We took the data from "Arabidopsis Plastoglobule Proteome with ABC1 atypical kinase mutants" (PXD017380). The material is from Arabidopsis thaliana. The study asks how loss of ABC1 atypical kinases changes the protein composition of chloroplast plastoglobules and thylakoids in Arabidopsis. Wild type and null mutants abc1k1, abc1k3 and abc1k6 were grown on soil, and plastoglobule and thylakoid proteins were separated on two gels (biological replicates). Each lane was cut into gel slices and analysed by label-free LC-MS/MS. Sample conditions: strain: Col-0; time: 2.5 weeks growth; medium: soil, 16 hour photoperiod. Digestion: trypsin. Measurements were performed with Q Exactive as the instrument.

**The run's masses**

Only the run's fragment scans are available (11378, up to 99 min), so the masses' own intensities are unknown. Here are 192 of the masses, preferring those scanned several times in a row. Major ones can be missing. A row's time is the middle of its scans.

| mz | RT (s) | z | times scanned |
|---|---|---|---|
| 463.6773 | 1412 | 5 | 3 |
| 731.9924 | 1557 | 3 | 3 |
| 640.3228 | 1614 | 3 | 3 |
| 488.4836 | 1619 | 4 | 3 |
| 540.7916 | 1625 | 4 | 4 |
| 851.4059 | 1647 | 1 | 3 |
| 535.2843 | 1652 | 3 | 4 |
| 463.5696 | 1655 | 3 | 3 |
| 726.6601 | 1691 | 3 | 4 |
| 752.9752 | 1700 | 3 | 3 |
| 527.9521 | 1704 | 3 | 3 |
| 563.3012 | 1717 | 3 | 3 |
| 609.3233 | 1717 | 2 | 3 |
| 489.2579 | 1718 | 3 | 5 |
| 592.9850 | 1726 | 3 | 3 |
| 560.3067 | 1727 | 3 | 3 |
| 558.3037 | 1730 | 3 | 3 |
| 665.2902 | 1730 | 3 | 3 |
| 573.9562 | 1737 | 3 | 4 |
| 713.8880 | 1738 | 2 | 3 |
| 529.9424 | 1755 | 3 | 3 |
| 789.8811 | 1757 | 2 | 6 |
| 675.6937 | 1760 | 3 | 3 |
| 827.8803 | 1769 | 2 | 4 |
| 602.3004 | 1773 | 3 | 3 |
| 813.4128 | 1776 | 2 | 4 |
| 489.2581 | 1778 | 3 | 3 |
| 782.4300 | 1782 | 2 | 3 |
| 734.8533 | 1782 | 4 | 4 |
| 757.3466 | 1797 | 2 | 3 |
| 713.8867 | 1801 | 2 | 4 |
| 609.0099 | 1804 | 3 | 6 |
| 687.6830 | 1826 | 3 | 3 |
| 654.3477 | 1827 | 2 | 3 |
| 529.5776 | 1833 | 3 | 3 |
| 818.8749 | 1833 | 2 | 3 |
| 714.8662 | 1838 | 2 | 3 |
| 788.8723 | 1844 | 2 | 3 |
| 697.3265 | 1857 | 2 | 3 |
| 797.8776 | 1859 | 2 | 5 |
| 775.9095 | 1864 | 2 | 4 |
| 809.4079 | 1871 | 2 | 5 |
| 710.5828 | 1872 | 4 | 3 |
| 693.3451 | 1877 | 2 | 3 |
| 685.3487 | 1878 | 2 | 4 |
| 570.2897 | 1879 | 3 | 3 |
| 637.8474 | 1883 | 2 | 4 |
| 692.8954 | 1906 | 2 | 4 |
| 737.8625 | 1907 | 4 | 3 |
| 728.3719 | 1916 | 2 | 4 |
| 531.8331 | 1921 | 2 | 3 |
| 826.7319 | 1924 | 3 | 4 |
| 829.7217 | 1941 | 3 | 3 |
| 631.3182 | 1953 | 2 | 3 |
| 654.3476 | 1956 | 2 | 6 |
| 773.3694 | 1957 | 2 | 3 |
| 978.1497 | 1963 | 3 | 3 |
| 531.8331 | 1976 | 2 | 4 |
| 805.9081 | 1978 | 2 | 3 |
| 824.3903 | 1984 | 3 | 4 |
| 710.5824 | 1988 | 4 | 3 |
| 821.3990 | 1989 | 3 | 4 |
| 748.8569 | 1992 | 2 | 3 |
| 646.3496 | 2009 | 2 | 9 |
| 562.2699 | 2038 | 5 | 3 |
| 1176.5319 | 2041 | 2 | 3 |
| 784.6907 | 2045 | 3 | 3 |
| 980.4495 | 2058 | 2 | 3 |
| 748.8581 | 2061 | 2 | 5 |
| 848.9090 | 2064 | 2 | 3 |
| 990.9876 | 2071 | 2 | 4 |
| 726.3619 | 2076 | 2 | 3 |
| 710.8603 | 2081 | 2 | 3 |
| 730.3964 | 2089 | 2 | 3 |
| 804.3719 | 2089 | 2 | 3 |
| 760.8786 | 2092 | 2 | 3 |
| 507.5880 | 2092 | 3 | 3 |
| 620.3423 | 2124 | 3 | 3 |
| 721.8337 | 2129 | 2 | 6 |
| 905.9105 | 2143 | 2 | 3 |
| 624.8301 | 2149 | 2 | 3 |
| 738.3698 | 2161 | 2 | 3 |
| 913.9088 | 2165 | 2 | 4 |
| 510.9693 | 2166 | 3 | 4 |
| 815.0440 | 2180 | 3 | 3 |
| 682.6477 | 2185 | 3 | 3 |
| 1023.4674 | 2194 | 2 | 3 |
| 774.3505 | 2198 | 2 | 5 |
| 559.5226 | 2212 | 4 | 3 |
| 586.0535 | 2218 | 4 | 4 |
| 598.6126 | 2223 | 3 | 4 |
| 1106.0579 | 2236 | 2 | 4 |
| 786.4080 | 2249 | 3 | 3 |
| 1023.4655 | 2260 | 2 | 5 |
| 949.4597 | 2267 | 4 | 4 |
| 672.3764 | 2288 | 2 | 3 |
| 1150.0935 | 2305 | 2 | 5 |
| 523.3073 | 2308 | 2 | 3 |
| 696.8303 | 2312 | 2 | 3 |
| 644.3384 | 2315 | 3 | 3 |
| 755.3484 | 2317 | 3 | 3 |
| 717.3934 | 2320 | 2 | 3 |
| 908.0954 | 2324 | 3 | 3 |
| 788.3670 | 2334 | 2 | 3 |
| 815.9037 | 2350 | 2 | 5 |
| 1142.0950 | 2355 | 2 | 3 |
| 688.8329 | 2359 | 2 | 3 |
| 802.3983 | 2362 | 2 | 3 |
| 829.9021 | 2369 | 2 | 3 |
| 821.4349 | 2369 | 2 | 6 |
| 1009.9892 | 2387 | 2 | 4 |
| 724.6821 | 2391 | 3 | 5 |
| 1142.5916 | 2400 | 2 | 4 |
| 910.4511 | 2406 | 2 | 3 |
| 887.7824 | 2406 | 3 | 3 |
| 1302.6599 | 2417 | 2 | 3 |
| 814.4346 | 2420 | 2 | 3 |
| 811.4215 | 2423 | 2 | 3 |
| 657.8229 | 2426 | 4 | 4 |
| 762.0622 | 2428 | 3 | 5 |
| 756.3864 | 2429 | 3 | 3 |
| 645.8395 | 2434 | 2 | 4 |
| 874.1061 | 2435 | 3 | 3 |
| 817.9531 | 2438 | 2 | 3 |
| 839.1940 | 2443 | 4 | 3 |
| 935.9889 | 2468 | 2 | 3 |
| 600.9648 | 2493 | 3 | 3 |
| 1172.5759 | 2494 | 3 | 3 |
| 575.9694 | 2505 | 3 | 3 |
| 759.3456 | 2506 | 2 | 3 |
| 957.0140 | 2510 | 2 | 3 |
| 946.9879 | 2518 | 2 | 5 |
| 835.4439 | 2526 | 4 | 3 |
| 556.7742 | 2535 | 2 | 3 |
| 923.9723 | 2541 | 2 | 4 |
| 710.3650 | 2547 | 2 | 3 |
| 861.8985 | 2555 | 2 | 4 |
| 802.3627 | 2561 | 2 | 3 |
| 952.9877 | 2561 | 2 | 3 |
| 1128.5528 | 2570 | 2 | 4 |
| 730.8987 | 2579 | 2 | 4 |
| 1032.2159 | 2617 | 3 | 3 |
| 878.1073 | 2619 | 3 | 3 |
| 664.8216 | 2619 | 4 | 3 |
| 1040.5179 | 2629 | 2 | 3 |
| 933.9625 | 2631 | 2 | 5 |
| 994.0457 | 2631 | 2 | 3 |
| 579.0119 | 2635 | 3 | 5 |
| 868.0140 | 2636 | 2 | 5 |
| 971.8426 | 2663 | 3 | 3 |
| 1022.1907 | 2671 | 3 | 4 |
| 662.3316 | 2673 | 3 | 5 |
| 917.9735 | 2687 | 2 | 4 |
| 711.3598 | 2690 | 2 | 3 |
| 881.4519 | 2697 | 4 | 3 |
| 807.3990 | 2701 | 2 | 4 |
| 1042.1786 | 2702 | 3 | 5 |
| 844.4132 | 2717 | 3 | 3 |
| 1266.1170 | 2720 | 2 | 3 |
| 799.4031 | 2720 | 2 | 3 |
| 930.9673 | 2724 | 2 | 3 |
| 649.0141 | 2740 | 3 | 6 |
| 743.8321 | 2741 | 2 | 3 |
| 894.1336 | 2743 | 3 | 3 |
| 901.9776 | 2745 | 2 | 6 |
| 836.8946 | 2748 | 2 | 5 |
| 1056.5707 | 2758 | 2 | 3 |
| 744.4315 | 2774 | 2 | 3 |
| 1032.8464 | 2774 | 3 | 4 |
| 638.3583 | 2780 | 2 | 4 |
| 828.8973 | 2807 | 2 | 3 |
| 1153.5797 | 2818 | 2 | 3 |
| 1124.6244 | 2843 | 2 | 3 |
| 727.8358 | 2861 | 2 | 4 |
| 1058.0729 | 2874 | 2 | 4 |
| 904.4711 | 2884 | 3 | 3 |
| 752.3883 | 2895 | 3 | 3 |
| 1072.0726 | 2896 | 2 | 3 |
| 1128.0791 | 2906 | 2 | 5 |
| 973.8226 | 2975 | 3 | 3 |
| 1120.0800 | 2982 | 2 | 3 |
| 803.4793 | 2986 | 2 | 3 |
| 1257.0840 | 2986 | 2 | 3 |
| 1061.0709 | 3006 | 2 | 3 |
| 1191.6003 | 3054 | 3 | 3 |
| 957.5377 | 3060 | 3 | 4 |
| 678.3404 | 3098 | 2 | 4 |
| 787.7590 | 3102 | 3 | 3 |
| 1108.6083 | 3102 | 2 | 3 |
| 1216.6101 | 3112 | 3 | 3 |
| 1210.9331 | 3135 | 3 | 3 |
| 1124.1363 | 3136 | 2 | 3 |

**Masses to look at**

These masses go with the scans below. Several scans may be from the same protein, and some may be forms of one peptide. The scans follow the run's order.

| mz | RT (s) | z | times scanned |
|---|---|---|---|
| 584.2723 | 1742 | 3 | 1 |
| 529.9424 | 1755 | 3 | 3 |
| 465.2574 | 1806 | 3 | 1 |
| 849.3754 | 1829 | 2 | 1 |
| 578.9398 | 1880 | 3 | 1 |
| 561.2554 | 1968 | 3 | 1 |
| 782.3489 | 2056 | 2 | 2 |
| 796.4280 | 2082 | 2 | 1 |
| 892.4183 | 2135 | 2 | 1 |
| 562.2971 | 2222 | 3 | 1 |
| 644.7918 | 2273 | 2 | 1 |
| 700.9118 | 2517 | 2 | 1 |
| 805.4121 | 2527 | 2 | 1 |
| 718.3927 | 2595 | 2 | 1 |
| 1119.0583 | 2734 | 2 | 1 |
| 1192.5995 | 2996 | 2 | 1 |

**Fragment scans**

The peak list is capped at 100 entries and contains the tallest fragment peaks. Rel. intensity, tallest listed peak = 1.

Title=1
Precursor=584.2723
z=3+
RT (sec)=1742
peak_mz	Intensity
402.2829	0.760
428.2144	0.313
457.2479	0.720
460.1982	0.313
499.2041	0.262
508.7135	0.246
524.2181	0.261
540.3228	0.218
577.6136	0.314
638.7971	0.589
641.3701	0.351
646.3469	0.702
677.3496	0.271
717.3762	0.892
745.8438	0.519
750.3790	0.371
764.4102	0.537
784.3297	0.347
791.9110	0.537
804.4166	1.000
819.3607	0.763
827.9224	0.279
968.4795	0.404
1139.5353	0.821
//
Proposed sequence: LM(+15.99)DVHGDYSAEDVGVK
ID confidence: high, 99%
Labelled peaks: 508.7135 b9-H2O++, 638.7971 y12++, 646.3469 y6+, 717.3762 y7+, 745.8438 y14++, 784.3297 b7+, 804.4166 y8+, 819.3607 y15++, 1139.5353 y11+

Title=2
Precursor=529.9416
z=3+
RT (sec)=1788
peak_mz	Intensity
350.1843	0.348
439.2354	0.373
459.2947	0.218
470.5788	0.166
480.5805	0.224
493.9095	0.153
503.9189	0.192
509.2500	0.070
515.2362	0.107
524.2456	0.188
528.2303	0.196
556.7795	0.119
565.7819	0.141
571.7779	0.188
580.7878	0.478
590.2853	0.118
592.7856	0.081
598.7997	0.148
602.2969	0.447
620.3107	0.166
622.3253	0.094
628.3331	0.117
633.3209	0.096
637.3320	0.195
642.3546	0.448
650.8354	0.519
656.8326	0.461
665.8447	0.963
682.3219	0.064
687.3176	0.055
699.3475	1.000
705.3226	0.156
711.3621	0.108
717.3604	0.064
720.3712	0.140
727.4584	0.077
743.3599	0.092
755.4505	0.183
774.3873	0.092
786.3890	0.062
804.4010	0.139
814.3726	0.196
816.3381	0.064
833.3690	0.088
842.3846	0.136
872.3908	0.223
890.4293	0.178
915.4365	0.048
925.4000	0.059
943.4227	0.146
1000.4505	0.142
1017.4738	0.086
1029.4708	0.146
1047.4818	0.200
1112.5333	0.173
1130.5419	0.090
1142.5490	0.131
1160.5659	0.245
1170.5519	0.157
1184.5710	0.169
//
Proposed sequence: unassigned

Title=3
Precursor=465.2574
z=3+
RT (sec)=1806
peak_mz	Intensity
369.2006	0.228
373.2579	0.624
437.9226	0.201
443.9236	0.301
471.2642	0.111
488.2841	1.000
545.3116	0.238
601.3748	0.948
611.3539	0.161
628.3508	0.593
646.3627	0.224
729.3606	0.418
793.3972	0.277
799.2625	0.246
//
Proposed sequence: KLM(+15.99)GVTM(+15.99)LDVVR
ID confidence: fairly high, 90%
Labelled peaks: 373.2579 y3+, 443.9236 precursor-CH4SO+++, 488.2841 y4+, 545.3116 b5+, 601.3748 y5+, 628.3508 b6-H2O+, 646.3627 b6+, 793.3972 b7+

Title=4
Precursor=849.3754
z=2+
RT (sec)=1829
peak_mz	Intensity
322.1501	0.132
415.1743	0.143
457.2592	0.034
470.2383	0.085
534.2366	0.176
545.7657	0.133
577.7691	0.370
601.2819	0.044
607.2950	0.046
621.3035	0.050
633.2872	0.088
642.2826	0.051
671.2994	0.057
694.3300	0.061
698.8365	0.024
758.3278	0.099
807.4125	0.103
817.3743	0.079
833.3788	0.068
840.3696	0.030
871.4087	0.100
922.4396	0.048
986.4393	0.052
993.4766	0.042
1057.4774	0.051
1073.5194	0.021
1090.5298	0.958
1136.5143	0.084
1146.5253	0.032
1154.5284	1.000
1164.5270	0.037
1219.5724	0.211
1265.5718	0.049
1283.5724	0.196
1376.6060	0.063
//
Proposed sequence: DDALEPADLSHPDM(+15.99)R
ID confidence: high, 99%
Labelled peaks: 322.1501 y2+, 415.1743 b4+, 470.2383 y4-CH4SO+, 534.2366 y4+, 545.7657 y10-CH4SO++, 577.7691 y10++, 607.2950 y5-CH4SO+, 621.3035 int(PADLSH), 633.2872 y11-H2O++, 642.2826 y11++, 671.2994 y5+, 694.3300 y6-CH4SO+, 698.8365 y12++, 758.3278 y6+, 807.4125 y7-CH4SO+, 817.3743 precursor-CH4SO++, 840.3696 precursor-H2O++, 871.4087 y7+, 922.4396 y8-CH4SO+, 986.4393 y8+, 993.4766 y9-CH4SO+, 1057.4774 y9+, 1090.5298 y10-CH4SO+, 1136.5143 y10-H2O+, 1146.5253 b11-H2O+, 1154.5284 y10+, 1164.5270 b11+, 1219.5724 y11-CH4SO+, 1265.5718 y11-H2O+, 1283.5724 y11+, 1376.6060 b13+

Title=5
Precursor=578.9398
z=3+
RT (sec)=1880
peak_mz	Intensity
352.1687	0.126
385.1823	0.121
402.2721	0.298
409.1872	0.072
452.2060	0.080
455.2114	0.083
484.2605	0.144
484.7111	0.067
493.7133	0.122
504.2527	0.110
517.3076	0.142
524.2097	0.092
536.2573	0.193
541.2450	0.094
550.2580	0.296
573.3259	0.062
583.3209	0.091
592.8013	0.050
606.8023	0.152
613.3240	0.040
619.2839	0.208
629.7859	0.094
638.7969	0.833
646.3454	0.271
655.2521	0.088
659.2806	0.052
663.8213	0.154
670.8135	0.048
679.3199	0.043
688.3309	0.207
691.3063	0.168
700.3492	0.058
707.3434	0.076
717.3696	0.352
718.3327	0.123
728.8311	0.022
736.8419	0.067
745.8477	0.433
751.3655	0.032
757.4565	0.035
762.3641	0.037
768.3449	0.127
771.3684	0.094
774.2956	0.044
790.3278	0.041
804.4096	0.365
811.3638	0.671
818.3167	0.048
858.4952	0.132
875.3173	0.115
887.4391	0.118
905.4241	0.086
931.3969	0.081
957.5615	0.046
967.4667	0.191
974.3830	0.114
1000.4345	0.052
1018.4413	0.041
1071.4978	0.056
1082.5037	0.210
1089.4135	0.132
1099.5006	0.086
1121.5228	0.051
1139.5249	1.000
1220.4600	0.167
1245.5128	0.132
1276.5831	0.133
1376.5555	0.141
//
Relative to scan 1, the neutral mass is about 16.00 Da lighter. The peaks in common include that scan's y6+, y7+, y8+, y11+, y12++ and y14++. Shifted by that mass, divided by the ion's charge: scan 1's b7+ to 768.3449, y15++ to 811.3638.
Proposed sequence: LMDVHGDYSAEDVGVK
ID confidence: high, 99%
Labelled peaks: 402.2721 y4+, 409.1872 int(DVHG), 517.3076 y5+, 541.2450 y15+++, 629.7859 y12-H2O++, 638.7969 y12++, 646.3454 y6+, 679.3199 y13-H2O++, 688.3309 y13++, 700.3492 y7-NH3+, 717.3696 y7+, 736.8419 y14-H2O++, 745.8477 y14++, 768.3449 b7+, 804.4096 y8+, 811.3638 y15++, 931.3969 b8+, 967.4667 y9+, 1000.4345 b9-H2O+, 1018.4413 b9+, 1082.5037 y10+, 1121.5228 y11-H2O+, 1139.5249 y11+, 1276.5831 y12+

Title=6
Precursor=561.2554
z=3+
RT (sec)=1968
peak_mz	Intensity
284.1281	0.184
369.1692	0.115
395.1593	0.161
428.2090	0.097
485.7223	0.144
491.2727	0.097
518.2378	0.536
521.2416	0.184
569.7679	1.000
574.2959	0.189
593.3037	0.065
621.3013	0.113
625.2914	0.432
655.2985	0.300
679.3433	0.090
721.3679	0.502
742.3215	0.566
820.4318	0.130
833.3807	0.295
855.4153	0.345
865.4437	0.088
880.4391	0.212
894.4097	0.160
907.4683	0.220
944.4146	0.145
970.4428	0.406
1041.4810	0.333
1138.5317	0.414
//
Against scan 4, this peptide measures about 15.99 Da lighter. Moved by the same mass: scan 4's y4+ to 518.2378, y5+ to 655.2985, y6+ to 742.3215, y7+ to 855.4153, y8+ to 970.4428.
Proposed sequence: DDALEPADLSHPDMR
ID confidence: high, 99%
Labelled peaks: 428.2090 y7++, 485.7223 y8++, 518.2378 y4+, 521.2416 y9++, 569.7679 y10++, 621.3013 int(PADLSH), 625.2914 y11-H2O++, 655.2985 y5+, 742.3215 y6+, 855.4153 y7+, 970.4428 y8+, 1041.4810 y9+, 1138.5317 y10+

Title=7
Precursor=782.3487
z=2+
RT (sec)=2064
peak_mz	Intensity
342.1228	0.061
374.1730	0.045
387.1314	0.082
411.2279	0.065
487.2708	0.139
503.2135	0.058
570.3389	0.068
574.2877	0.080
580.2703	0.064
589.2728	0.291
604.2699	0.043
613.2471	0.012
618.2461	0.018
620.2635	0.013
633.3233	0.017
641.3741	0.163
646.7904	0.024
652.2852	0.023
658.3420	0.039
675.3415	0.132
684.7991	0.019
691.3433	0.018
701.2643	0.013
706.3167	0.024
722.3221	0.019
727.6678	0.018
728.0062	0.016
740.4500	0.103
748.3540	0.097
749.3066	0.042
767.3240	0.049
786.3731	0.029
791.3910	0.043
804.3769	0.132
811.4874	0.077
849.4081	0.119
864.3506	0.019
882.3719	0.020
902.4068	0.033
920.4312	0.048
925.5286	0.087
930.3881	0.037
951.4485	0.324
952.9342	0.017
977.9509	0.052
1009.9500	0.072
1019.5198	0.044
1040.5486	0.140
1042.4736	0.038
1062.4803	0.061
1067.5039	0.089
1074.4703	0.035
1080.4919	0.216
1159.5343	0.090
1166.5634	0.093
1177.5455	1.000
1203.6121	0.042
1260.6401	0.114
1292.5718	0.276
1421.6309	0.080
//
Proposed sequence: no confident match
Some peaks fit a peptide that may have been co-isolated: GGSTGYDNAVALPAGGR/2 at m/z 781.88, with 570.3389 y6+, 641.3741 y7+, 1040.5486 y11+, 1203.6121 y12+, 1260.6401 y13+

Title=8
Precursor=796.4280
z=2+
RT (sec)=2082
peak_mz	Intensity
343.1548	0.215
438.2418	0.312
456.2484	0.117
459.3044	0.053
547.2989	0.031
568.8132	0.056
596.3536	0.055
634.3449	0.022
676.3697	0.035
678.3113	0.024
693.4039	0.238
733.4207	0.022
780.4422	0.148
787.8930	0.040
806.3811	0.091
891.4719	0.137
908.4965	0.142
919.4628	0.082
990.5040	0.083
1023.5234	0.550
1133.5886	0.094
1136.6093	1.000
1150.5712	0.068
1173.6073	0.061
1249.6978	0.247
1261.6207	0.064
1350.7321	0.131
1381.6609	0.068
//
Proposed sequence: (+27.99)-NVTILDQSPHQLAK
ID confidence: fairly high, 85%
Labelled peaks: 343.1548 b3+, 438.2418 b4-H2O+, 456.2484 b4+, 547.2989 int(PHQLA), 568.8132 y10++, 596.3536 y5+, 676.3697 y6-NH3+, 693.4039 y6+, 780.4422 y7+, 891.4719 y8-NH3+, 908.4965 y8+, 1023.5234 y9+, 1136.6093 y10+, 1249.6978 y11+, 1261.6207 b11+, 1350.7321 y12+

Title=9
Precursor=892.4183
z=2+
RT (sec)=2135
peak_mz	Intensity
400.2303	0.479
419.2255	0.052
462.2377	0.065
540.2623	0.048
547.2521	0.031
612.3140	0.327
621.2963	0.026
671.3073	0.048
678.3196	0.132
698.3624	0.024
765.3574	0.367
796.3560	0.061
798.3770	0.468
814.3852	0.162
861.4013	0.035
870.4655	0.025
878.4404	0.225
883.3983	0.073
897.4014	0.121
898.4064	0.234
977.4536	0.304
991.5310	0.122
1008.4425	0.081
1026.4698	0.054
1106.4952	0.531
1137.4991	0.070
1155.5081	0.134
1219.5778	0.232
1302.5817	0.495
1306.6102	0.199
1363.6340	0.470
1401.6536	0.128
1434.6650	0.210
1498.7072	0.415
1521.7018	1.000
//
Proposed sequence: YVSAGSIEYW(+15.99)PDPQR
ID confidence: medium, 75%
Labelled peaks: 400.2303 y3+, 547.2521 b6-H2O+, 612.3140 y5+, 814.3852 y6+, 977.4536 y7+, 1106.4952 y8+, 1219.5778 y9+, 1306.6102 y10+, 1363.6340 y11+, 1434.6650 y12+, 1521.7018 y13+

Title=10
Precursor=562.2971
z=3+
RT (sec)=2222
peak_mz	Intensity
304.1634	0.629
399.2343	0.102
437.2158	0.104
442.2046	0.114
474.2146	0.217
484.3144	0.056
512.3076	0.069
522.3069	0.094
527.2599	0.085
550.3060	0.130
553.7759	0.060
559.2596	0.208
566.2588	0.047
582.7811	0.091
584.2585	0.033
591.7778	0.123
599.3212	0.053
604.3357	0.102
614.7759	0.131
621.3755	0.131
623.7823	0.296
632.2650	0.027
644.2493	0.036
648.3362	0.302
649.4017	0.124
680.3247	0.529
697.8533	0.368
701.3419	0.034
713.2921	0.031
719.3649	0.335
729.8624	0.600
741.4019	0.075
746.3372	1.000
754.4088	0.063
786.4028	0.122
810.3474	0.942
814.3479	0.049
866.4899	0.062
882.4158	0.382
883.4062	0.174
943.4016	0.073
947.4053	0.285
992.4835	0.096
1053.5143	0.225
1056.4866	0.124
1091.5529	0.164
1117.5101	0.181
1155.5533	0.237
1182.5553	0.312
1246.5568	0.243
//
Proposed sequence: ILVIEGLHPM(+15.99)FDER
ID confidence: high, 99%
Labelled peaks: 304.1634 y2+, 437.2158 int(EGLH), 442.2046 y7-CH4SO++, 474.2146 y7++, 527.2599 y9-CH4SO++, 559.2596 y9++, 566.2588 y4+, 614.7759 y10-H2O++, 623.7823 y10++, 680.3247 y11++, 713.2921 y5+, 729.8624 y12++, 786.4028 y13++, 810.3474 y6+, 883.4062 y7-CH4SO+, 947.4053 y7+, 1053.5143 y9-CH4SO+, 1117.5101 y9+, 1182.5553 y10-CH4SO+, 1246.5568 y10+

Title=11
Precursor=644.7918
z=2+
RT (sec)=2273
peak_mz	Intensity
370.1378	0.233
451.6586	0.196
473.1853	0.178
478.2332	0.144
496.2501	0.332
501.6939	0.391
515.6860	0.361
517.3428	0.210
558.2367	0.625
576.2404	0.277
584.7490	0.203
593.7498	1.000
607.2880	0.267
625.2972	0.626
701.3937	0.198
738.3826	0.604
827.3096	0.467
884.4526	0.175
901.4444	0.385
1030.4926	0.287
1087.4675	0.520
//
Proposed sequence: EEEYIEW(+15.99)FK
ID confidence: medium, 75%
Labelled peaks: 496.2501 y3+, 607.2880 y4-H2O+, 625.2972 y4+, 738.3826 y5+, 901.4444 y6+, 1030.4926 y7+

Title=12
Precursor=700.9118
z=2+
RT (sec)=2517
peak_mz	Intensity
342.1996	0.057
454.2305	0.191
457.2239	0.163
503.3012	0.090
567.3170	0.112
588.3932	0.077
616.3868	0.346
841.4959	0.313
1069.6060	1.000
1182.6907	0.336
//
Proposed sequence: KFQVLPGAIDIIS
ID confidence: fairly high, 90%
Labelled peaks: 454.2305 int(PGAID), 503.3012 b4+, 567.3170 int(PGAIDI), 588.3932 a5+, 616.3868 b5+, 841.4959 b8+, 1069.6060 b10+, 1182.6907 b11+

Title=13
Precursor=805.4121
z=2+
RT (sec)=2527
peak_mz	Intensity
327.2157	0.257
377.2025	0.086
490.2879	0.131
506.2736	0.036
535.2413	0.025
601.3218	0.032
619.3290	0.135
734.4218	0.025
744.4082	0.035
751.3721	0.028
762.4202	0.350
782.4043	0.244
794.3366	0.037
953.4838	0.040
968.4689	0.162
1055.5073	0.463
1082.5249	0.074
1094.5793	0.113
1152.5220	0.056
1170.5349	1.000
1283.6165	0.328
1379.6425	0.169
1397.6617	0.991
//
Proposed sequence: LVNLDSWYELETK
ID confidence: high, 99%
Labelled peaks: 377.2025 y3+, 490.2879 y4+, 535.2413 int(YELE), 601.3218 y5-H2O+, 619.3290 y5+, 968.4689 y7+, 1055.5073 y8+, 1152.5220 y9-H2O+, 1170.5349 y9+, 1283.6165 y10+, 1379.6425 y11-H2O+, 1397.6617 y11+

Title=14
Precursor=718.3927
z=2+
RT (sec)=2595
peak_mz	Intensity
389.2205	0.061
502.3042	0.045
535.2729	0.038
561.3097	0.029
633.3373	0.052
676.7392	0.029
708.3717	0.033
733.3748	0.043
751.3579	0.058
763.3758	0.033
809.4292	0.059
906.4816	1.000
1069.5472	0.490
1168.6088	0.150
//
Proposed sequence: IGPVYPTFWLSR
ID confidence: high, 99%
Labelled peaks: 535.2729 y8++, 561.3097 y4+, 633.3373 y10++, 708.3717 y5+, 809.4292 y6+, 906.4816 y7+, 1069.5472 y8+, 1168.6088 y9+

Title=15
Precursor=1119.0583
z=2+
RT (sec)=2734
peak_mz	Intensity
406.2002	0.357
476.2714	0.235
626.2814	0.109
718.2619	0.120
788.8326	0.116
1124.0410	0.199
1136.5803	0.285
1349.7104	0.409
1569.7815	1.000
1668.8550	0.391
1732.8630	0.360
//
Proposed sequence: IYEVYGYGGVSM(+15.99)VVEVLTDK
ID confidence: fairly high, 90%
Labelled peaks: 406.2002 b3+, 476.2714 y4+, 1136.5803 y10+, 1349.7104 y13+, 1569.7815 y15+, 1668.8550 y16-CH4SO+, 1732.8630 y16+

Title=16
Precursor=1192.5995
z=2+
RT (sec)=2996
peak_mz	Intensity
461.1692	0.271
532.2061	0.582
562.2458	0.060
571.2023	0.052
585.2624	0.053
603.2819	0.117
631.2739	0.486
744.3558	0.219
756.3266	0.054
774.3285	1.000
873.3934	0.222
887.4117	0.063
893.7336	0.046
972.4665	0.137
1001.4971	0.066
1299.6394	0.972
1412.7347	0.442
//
Proposed sequence: (-17.03)-QYADAVIEVLPTTLIPDDNEGK
ID confidence: fairly high, 90%
Labelled peaks: 461.1692 b4+, 532.2061 b5+, 562.2458 y5+, 571.2023 int(PDDNE), 603.2819 a6+, 631.2739 b6+, 744.3558 b7+, 756.3266 y7-H2O+, 774.3285 y7+, 873.3934 b8+, 887.4117 y8+, 972.4665 b9+, 1299.6394 y12+, 1412.7347 y13+

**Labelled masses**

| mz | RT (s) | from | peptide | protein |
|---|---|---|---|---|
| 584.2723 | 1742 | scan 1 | LM(+15.99)DVHGDYSAEDVGVK | RPS3AA |
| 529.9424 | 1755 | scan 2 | unassigned | - |
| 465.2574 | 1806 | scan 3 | KLM(+15.99)GVTM(+15.99)LDVVR | PMDH1 |
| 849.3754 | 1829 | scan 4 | DDALEPADLSHPDM(+15.99)R | VTE3 |
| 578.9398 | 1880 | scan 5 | LMDVHGDYSAEDVGVK | RPS3AA |
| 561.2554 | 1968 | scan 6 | DDALEPADLSHPDMR | VTE3 |
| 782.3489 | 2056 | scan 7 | unassigned | - |
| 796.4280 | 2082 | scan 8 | (+27.99)-NVTILDQSPHQLAK | VTE3 |
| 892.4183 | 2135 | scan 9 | YVSAGSIEYW(+15.99)PDPQR (uncertain) | VTE3, if the peptide is right |
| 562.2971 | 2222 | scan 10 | ILVIEGLHPM(+15.99)FDER | At1g32060 |
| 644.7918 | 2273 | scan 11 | EEEYIEW(+15.99)FK (uncertain) | VTE3, if the peptide is right |
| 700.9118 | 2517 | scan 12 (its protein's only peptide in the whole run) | KFQVLPGAIDIIS | LCKB2 (rests on one peptide) |
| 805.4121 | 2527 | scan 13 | LVNLDSWYELETK | At1g21440 (Q501F7) |
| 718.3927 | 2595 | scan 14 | IGPVYPTFWLSR | VTE3 |
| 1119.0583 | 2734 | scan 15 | IYEVYGYGGVSM(+15.99)VVEVLTDK | At2g25830 |
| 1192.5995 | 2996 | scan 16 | (-17.03)-QYADAVIEVLPTTLIPDDNEGK | At1g32060 |

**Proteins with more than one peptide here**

- Scans 4, 6, 8 and 14: 3 peptides of 2-methyl-6-phytyl-1,4-hydroquinone methyltransferase, chloroplastic (VTE3, Q9LY74). These scans cover residues 99-113, 136-149 and 211-222 of its 338 residues. Scans 9 and 11 may belong here too.
- Scans 10 and 16: 2 peptides of Phosphoribulokinase, chloroplastic (At1g32060, P25697). These scans cover residues 166-179 and 236-257 of its 395 residues.